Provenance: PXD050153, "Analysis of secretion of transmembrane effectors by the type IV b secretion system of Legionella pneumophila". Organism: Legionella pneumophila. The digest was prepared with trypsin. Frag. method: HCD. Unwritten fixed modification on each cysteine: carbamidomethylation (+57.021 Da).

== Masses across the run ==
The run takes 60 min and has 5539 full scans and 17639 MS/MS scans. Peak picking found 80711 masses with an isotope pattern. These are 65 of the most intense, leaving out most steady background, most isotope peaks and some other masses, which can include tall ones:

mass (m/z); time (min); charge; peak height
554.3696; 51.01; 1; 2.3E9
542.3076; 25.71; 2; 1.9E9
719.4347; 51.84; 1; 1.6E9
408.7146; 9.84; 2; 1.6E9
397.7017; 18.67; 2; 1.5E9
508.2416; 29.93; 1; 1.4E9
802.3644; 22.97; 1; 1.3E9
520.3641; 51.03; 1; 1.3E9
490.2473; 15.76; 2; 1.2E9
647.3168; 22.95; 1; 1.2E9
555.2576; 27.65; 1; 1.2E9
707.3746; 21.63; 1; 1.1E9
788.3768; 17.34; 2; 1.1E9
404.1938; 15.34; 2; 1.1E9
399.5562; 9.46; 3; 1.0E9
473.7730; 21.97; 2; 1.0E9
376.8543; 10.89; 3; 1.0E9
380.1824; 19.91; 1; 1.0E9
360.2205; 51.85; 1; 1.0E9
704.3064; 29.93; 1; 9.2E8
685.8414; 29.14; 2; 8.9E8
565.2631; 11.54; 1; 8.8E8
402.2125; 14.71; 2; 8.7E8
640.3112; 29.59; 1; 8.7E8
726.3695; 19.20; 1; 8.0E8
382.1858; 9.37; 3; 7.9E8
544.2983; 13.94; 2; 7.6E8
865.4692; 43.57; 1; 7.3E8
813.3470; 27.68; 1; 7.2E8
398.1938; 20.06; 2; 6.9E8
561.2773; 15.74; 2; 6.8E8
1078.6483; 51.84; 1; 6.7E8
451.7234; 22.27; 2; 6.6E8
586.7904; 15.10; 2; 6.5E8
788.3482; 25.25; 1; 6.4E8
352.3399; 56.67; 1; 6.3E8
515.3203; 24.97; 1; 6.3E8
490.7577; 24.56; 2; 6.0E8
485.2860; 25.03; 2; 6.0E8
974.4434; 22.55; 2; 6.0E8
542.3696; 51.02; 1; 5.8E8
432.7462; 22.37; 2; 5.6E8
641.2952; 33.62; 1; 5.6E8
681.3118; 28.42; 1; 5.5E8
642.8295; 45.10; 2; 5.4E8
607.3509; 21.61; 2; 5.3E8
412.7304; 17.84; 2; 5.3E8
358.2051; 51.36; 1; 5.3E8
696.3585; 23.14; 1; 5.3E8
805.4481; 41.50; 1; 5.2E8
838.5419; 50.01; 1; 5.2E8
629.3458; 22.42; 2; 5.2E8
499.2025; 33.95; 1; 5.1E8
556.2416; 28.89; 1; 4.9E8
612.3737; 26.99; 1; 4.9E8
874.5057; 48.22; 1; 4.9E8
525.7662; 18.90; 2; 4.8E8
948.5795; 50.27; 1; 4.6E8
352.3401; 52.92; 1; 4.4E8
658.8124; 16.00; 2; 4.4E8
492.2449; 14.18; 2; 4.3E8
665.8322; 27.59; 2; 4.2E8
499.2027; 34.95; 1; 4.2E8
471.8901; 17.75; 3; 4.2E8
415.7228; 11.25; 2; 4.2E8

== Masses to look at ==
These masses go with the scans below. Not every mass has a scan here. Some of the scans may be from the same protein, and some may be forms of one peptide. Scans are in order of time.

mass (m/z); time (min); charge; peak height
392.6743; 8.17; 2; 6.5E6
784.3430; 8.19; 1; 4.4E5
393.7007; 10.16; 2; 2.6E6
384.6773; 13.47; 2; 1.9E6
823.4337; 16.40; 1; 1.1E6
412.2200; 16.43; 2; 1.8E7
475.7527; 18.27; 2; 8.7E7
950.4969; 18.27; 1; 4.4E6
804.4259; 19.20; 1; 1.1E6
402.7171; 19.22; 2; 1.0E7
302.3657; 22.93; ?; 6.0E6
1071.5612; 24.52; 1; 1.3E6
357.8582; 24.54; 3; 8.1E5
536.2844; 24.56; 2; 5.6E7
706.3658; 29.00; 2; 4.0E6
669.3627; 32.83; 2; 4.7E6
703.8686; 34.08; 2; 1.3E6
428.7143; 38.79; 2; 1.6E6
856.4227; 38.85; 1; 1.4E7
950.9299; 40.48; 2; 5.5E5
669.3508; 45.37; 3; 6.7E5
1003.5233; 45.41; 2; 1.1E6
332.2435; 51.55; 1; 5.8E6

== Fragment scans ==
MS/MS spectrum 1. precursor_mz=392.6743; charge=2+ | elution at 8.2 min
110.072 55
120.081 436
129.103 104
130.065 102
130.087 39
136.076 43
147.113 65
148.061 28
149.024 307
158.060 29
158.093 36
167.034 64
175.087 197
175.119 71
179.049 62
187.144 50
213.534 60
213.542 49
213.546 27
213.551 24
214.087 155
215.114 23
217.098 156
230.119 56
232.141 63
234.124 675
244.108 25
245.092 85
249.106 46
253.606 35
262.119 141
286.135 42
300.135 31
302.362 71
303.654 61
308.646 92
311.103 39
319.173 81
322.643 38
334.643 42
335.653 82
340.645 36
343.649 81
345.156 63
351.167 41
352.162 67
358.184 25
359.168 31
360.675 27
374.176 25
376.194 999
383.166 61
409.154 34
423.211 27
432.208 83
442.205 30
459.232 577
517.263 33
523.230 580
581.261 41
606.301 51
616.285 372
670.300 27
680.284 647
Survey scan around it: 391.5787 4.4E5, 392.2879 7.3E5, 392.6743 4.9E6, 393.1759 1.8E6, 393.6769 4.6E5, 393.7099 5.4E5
Labelled peaks: 175.119 y1 +R, 232.141 y2 +G, 319.173 y3 +S, 376.194 y4 +G, 523.230 y5 +M[+15.9949], 670.300 y6 +F, 335.653 y6^2+, 262.119 b2 +NF, 409.154 b3 +M[+15.9949], 158.093 y1-17, 215.114 y2-17, 358.184 y4-18, 359.168 y4-17, 459.232 y5-64, 253.606 y5-17^2+, 606.301 y6-64, 303.654 y6-64^2+, 244.108 b2-18, 245.092 b2-17, 345.156 b3-64, 234.124 a2, 360.675 precursor-64^2+, 120.081 imm F
First choice: NFM[+15.9949]GSGR [99%]
Source protein: Outer membrane protein assembly factor BamA (bamA, Q5ZY66)

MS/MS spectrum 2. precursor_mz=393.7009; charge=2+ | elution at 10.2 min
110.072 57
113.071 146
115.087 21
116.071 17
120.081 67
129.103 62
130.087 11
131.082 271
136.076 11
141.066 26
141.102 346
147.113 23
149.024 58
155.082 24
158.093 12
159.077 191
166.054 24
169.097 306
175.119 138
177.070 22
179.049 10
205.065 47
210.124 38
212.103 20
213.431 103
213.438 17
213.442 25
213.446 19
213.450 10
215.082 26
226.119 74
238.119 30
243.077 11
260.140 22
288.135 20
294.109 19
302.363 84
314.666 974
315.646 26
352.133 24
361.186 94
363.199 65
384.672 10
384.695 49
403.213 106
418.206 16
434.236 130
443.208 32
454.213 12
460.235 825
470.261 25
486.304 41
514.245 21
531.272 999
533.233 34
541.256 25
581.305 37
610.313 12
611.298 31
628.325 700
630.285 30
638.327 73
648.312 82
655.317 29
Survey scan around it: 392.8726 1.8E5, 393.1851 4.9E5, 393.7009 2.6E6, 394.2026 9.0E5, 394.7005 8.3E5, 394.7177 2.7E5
Labelled peaks: 175.119 y1 +R, 403.213 y3 +PM, 460.235 y4 +G, 531.272 y5 +A, 628.325 y6 +P, 314.666 y6^2+, 159.077 b2 +GT, 158.093 y1-17, 443.208 y4-17, 514.245 y5-17, 611.298 y6-17, 141.066 b2-18, 238.119 b3-18, 131.082 a2, 384.695 precursor-18^2+, 141.102 int. PA-28, 155.082 int. GP, 169.097 int. PA, 226.119 int. PAG, 454.213 int. PAGPM
First choice: GTPAGPMR [98%]
Source protein: Outer membrane protein assembly factor BamA (bamA, Q5ZY66)

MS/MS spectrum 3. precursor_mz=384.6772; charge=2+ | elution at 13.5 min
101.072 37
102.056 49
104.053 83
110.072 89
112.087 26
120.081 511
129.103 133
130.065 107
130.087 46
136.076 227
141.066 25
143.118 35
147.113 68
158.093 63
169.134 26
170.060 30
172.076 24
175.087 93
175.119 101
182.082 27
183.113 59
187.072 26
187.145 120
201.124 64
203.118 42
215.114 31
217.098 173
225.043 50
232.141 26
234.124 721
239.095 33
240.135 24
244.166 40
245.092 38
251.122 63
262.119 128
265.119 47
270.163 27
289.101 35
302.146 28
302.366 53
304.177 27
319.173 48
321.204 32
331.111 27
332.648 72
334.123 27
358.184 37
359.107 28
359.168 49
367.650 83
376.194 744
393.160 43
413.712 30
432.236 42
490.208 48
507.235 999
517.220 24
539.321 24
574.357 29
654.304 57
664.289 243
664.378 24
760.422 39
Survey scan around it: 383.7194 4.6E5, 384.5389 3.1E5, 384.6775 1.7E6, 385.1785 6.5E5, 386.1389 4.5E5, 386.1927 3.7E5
Against scan 1, the neutral mass is about 15.99 Da lighter. The peaks in common include scan 1's b2, y1, y2, y3 and y4. Moved by the same mass: that scan's b3 to 393.160, y5 to 507.235, y6 to 654.304.
Labelled peaks: 175.119 y1 +R, 232.141 y2 +G, 319.173 y3 +S, 376.194 y4 +G, 507.235 y5 +M, 654.304 y6 +F, 262.119 b2 +NF, 393.160 b3 +M, 158.093 y1-17, 215.114 y2-17, 302.146 y3-17, 358.184 y4-18, 359.168 y4-17, 490.208 y5-17, 245.092 b2-17, 234.124 a2, 104.053 imm M, 112.087 imm R-17, 120.081 imm F
First choice: NFMGSGR [99%]
Source protein: Outer membrane protein assembly factor BamA (bamA, Q5ZY66)

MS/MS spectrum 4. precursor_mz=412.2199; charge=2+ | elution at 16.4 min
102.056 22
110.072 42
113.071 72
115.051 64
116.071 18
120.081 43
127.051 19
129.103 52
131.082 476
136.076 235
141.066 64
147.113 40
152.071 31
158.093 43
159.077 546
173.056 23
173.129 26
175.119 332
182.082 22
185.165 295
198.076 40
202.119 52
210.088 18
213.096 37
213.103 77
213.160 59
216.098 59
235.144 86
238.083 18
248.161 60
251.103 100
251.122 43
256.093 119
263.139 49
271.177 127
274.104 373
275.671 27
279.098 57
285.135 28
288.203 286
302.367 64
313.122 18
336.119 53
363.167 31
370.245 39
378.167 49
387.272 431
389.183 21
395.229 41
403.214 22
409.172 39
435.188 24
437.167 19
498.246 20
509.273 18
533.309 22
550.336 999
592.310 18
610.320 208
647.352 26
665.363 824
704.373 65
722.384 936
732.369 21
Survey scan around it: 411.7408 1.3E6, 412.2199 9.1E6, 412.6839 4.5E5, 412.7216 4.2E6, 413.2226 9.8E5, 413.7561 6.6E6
Labelled peaks: 175.119 y1 +R, 288.203 y2 +L, 387.272 y3 +V, 550.336 y4 +Y, 275.671 y4^2+, 665.363 y5 +D, 722.384 y6 +G, 159.077 b2 +TG, 274.104 b3 +D, 437.167 b4 +Y, 158.093 y1-17, 271.177 y2-17, 370.245 y3-17, 533.309 y4-17, 647.352 y5-18, 704.373 y6-18, 141.066 b2-18, 256.093 b3-18, 131.082 a2, 409.172 a4, 403.214 precursor-18^2+, 173.056 int. GD, 185.165 int. VL-28, 213.160 int. VL, 235.144 int. YV-28, 251.103 int. DY-28, 263.139 int. YV, 279.098 int. DY, 336.119 int. GDY, 378.167 int. DYV, 435.188 int. GDYV, 136.076 imm Y
First choice: TGDYVLR [99%]
Source protein: Outer membrane protein assembly factor BamA (bamA, Q5ZY66)

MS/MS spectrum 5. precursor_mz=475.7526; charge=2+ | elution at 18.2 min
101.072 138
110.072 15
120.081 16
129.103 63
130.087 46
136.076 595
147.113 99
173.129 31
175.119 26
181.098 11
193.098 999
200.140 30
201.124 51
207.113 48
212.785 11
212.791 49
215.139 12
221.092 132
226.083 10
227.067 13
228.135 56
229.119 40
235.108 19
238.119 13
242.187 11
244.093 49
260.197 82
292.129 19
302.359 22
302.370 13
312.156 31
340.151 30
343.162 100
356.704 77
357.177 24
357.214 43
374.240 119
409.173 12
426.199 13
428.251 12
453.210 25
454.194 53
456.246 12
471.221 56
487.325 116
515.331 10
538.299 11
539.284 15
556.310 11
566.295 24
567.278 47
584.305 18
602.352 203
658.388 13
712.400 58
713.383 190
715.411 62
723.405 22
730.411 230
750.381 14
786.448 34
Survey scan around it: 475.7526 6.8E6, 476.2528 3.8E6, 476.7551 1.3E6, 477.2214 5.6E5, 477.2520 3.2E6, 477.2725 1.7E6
Labelled peaks: 147.113 y1 +K, 260.197 y2 +I, 374.240 y3 +N, 487.325 y4 +I, 602.352 y5 +D, 730.411 y6 +Q, 221.092 b2 +GY, 129.103 y1-18, 130.087 y1-17, 242.187 y2-18, 357.214 y3-17, 712.400 y6-18, 713.383 y6-17, 356.704 y6-18^2+, 193.098 a2, 200.140 int. IN-28, 201.124 int. DI-28, 228.135 int. IN, 229.119 int. DI, 244.093 int. QD, 292.129 int. YQ, 343.162 int. DIN, 357.177 int. QDI, 456.246 int. DINI, 471.221 int. QDIN, 101.072 imm Q, 136.076 imm Y
First choice: GYQDINIK [99%]
Source protein: Outer membrane protein assembly factor BamA (bamA, Q5ZY66)

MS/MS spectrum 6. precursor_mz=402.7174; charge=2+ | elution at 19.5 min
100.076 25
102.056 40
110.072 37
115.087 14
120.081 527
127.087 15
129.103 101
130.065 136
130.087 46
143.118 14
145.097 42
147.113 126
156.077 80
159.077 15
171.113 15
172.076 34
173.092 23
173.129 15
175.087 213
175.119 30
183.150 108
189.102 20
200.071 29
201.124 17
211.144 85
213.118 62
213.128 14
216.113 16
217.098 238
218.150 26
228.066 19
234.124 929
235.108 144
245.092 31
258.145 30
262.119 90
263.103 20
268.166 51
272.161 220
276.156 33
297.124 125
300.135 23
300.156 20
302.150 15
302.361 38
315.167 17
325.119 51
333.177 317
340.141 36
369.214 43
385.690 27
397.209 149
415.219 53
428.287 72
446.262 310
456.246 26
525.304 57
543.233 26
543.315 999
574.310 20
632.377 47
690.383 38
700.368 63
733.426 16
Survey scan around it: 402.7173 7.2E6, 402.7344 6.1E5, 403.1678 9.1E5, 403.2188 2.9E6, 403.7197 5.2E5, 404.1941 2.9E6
Labelled peaks: 147.113 y1 +K, 276.156 y2 +E, 333.177 y3 +G, 446.262 y4 +L, 543.315 y5 +P, 272.161 y5^2+, 690.383 y6 +F, 262.119 b2 +NF, 129.103 y1-18, 130.087 y1-17, 258.145 y2-18, 315.167 y3-18, 525.304 y5-18, 245.092 b2-17, 234.124 a2, 143.118 int. LG-28, 171.113 int. LG, 183.150 int. PL-28, 211.144 int. PL, 268.166 int. PLG, 300.156 int. LGE, 397.209 int. PLGE, 102.056 imm E, 120.081 imm F
First choice: NFPLGEK [99%]
Source protein: Outer membrane protein assembly factor BamA (bamA, Q5ZY66)

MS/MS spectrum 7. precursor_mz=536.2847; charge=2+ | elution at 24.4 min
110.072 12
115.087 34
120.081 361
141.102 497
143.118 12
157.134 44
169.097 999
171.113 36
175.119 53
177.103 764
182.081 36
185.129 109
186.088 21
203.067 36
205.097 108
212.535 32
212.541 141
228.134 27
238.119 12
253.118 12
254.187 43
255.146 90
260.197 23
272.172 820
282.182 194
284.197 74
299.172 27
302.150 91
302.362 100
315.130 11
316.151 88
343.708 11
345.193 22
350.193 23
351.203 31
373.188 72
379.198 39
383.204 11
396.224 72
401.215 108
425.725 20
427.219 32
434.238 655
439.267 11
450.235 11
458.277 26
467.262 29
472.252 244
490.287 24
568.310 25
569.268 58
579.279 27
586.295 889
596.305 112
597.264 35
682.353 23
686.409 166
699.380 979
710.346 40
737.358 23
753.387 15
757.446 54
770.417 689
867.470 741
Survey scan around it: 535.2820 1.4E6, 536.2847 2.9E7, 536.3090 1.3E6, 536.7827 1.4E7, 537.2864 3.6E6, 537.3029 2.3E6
Labelled peaks: 175.119 y1 +R, 272.172 y2 +P, 401.215 y3 +E, 472.252 y4 +A, 586.295 y5 +N, 699.380 y6 +I, 350.193 y6^2+, 770.417 y7 +A, 867.470 y8 +P, 434.238 y8^2+, 205.097 b2 +GF, 302.150 b3 +P, 373.188 b4 +A, 255.146 y2-17, 383.204 y3-18, 569.268 y5-17, 682.353 y6-17, 753.387 y7-17, 425.725 y8-17^2+, 177.103 a2, 345.193 a4, 141.102 int. PA-28, 157.134 int. AI-28, 169.097 int. PA, 185.129 int. AI, 186.088 int. NA, 228.134 int. IN, 282.182 int. PAI, 299.172 int. AIN, 315.130 int. NAE, 396.224 int. PAIN, 467.262 int. PAINA, 596.305 int. PAINAE, 120.081 imm F
First choice: GFPAINAEPR [99%]
Source protein: Outer membrane protein assembly factor BamA (bamA, Q5ZY66)

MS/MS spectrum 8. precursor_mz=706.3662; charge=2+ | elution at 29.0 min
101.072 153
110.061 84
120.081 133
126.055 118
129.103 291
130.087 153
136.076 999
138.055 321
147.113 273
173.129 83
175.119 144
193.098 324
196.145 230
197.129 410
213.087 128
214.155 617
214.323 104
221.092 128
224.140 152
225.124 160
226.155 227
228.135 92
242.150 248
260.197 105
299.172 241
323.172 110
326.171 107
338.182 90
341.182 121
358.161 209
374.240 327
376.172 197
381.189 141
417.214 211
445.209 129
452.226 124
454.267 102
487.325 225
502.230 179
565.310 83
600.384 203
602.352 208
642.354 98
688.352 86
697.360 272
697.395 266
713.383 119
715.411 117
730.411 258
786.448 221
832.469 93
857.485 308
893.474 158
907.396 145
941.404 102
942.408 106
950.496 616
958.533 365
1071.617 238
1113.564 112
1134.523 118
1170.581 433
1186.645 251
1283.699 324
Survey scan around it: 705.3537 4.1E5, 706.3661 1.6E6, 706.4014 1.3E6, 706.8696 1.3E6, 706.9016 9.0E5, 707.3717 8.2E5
Compared with scan 5, the neutral mass is about 461.23 Da heavier. Recurring here: scan 5's y1, y2, y3, y4, y5 and y6.
Labelled peaks: 147.113 y1 +K, 260.197 y2 +I, 374.240 y3 +N, 487.325 y4 +I, 602.352 y5 +D, 730.411 y6 +Q, 893.474 y7 +Y, 950.496 y8 +G, 1113.564 y9 +Y, 1170.581 y10 +G, 242.150 b2 +QL, 299.172 b3 +G, 129.103 y1-18, 130.087 y1-17, 713.383 y6-17, 224.140 b2-18, 225.124 b2-17, 445.209 b4-17, 502.230 b5-17, 907.396 b8-18, 1134.523 b10-18, 101.072 a1, 214.155 a2, 697.360 precursor-18^2+, 193.098 int. GY-28, 221.092 int. GY, 228.135 int. IN, 136.076 imm Y
First choice: QLGYGYQDINIK [99%]
Source protein: Outer membrane protein assembly factor BamA (bamA, Q5ZY66)

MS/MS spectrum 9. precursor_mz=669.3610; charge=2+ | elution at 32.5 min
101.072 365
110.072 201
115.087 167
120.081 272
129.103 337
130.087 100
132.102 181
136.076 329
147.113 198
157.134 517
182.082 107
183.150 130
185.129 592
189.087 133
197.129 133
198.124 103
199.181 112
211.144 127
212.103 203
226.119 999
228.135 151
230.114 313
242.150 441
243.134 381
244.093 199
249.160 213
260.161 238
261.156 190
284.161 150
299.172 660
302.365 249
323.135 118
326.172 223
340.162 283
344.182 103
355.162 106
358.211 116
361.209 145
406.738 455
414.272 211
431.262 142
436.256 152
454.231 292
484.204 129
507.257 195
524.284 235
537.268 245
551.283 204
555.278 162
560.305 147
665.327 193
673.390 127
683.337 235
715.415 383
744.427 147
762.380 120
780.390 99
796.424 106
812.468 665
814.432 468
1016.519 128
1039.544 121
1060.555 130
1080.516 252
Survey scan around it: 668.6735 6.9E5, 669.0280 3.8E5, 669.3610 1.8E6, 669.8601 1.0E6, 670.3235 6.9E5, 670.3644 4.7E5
Labelled peaks: 132.102 y1 +L, 260.161 y2 +Q, 361.209 y3 +T, 814.432 y7, 1039.544 y9 +PQ, 185.129 b2 +AL, 299.172 b3 +N, 524.284 b5 +PQ, 242.150 y2-18, 243.134 y2-17, 344.182 y3-17, 796.424 y7-18, 507.257 b5-17, 157.134 a2, 326.172 int. PLD, 340.162 int. NPQ, 436.256 int. PQPL, 454.231 int. QPLD, 551.283 int. PQPLD, 555.278 int. PLDQT, 683.337 int. PLDQTQ, 101.072 imm Q
First choice: ALNPQPLDQTQL [99%]
Source protein: Outer membrane protein assembly factor BamA (bamA, Q5ZY66)

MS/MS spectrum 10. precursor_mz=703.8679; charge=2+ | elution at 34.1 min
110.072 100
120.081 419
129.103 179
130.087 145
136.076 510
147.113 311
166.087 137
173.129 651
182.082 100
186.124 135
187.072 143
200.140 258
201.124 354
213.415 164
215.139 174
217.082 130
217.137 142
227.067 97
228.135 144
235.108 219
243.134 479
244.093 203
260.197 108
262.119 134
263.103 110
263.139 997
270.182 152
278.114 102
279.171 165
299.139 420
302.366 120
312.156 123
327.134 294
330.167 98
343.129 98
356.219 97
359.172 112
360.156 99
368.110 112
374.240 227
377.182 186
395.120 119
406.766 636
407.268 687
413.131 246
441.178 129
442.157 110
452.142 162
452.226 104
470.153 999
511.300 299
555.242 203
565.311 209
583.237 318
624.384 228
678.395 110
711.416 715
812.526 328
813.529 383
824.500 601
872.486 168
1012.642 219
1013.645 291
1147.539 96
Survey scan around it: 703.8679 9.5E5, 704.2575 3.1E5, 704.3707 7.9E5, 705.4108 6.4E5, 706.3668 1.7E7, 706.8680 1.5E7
Labelled peaks: 147.113 y1 +K, 260.197 y2 +I, 374.240 y3 +N, 511.300 y4 +H, 624.384 y5 +L, 711.416 y6 +S, 824.500 y7 +L, 227.067 b2 +[-17.0265]-QD, 413.131 b4 +EG, 470.153 b5 +G, 583.237 b6 +L, 1147.539 b11, 129.103 y1-18, 130.087 y1-17, 395.120 b4-18, 452.142 b5-18, 442.157 a5, 555.242 a6, 228.135 int. GGL, 244.093 int. EGG, 452.226 int. SLHN, 110.072 imm H
First choice: [-17.0265]-QDEGGLLSLHNIK [99%]
Source protein: Outer membrane protein assembly factor BamA (bamA, Q5ZY66)

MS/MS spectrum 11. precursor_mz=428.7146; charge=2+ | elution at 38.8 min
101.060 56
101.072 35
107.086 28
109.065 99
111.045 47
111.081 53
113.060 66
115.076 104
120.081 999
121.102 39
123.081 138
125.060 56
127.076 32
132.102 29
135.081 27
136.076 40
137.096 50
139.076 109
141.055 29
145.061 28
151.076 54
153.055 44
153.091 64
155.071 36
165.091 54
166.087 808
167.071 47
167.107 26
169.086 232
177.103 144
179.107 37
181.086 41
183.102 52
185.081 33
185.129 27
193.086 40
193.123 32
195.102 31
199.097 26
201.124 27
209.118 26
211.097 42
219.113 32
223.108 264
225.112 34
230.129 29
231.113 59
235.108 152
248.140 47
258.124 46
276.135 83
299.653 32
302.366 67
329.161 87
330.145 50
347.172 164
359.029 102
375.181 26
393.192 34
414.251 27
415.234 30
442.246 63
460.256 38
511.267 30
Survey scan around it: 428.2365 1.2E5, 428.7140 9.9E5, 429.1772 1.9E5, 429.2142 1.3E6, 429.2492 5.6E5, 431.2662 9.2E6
Labelled peaks: 166.087 y1 +F, 223.108 y2 +G, 276.135 b2 +QF, 347.172 b3 +A, 460.256 b4 +L, 258.124 b2-18, 329.161 b3-18, 330.145 b3-17, 442.246 b4-18, 101.072 a1, 248.140 a2, 145.061 int. SG, 185.129 int. AL, 201.124 int. LS, 219.113 int. FA, 120.081 imm F
First choice: QFALSSGF [95%]
Source protein: Outer membrane protein assembly factor BamA (bamA, Q5ZY66)

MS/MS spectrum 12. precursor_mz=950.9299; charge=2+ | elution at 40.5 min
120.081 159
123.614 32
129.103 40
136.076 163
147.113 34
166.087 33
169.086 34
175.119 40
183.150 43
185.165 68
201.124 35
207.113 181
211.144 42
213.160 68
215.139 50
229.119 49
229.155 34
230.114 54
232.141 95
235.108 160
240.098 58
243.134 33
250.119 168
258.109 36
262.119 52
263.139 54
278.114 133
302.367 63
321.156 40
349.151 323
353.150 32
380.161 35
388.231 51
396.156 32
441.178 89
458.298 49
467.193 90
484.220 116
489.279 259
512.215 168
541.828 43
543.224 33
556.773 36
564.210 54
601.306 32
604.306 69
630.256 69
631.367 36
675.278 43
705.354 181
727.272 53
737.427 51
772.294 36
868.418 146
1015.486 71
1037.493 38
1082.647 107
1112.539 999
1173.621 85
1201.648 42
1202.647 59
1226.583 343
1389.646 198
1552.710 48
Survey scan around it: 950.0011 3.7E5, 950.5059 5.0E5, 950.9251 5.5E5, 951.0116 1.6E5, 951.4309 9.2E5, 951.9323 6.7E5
Labelled peaks: 175.119 y1 +R, 232.141 y2 +G, 388.231 y4 +GV, 489.279 y5 +T, 604.306 y6 +D, 705.354 y7 +T, 868.418 y8 +Y, 1015.486 y9 +F, 1112.539 y10 +P, 556.773 y10^2+, 1226.583 y11 +N, 1389.646 y12 +Y, 1552.710 y13 +Y, 235.108 b2 +SF, 349.151 b3 +N, 512.215 b4 +Y, 675.278 b5 +Y, 772.294 b6-17, 207.113 a2, 321.156 a3, 484.220 a4, 250.119 int. NY-28, 262.119 int. FN, 278.114 int. NY, 441.178 int. NYY, 120.081 imm F, 136.076 imm Y
First choice: SFNYYNPFYTDTGVGR [99%]
Source protein: Outer membrane protein assembly factor BamA (bamA, Q5ZY66)

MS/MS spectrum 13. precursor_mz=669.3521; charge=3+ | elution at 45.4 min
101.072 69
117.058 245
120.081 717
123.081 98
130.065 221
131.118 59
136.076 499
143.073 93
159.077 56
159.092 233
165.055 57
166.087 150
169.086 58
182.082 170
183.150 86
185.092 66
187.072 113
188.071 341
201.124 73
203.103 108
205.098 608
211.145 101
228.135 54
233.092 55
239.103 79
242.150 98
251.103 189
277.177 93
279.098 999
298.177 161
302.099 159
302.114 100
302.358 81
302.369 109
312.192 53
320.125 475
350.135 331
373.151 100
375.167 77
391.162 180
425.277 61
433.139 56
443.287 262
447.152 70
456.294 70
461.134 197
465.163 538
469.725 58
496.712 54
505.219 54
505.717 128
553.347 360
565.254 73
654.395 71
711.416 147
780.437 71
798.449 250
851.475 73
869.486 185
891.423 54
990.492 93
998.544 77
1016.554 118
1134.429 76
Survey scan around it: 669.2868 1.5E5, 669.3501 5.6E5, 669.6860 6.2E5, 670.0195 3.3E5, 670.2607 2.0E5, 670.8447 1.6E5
Labelled peaks: 456.294 y4, 553.347 y5 +P, 277.177 y5^2+, 654.395 y6 +T, 711.416 y7 +G, 798.449 y8 +S, 869.486 y9 +A, 1016.554 y10 +F, 203.103 b2 +TT, 891.423 b9, 990.492 b10 +V, 780.437 y8-18, 851.475 y9-18, 998.544 y10-18, 185.092 b2-18, 298.177 b3-18, 120.081 imm F
First choice: TTIFADAGNVFASGTPPALR [90%]
Source protein: Outer membrane protein assembly factor BamA (bamA, Q5ZY66)

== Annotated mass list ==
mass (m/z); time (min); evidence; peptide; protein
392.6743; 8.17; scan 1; NFM[+15.9949]GSGR; bamA
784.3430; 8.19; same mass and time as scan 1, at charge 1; NFM[+15.9949]GSGR; bamA
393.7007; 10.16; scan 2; GTPAGPMR; bamA
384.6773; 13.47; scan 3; NFMGSGR; bamA
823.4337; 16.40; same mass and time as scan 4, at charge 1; TGDYVLR; bamA
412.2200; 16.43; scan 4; TGDYVLR; bamA
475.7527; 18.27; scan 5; GYQDINIK; bamA
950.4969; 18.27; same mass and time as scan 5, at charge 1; GYQDINIK; bamA
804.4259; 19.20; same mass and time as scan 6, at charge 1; NFPLGEK; bamA
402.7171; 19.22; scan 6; NFPLGEK; bamA
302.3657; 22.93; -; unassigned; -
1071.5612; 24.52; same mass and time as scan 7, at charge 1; GFPAINAEPR; bamA
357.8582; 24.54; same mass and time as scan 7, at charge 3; GFPAINAEPR; bamA
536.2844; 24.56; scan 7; GFPAINAEPR; bamA
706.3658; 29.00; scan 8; QLGYGYQDINIK; bamA
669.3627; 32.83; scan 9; ALNPQPLDQTQL; bamA
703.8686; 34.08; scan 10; [-17.0265]-QDEGGLLSLHNIK; bamA
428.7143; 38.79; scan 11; QFALSSGF; bamA
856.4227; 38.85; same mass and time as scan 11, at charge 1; QFALSSGF; bamA
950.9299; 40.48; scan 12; SFNYYNPFYTDTGVGR; bamA
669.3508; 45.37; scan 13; TTIFADAGNVFASGTPPALR; bamA
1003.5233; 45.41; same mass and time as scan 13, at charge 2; TTIFADAGNVFASGTPPALR; bamA
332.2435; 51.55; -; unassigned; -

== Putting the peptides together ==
- Scans 1, 2, 3, 4, 5, 6, 7, 8, 9, 10, 11, 12 and 13: 12 peptides of Outer membrane protein assembly factor BamA (bamA, Q5ZY66). These scans cover residues 340-349, 382-388, 393-405, 469-475, 491-506, 537-543, 547-558, 716-743, 766-777 and 779-786 of its 786 residues.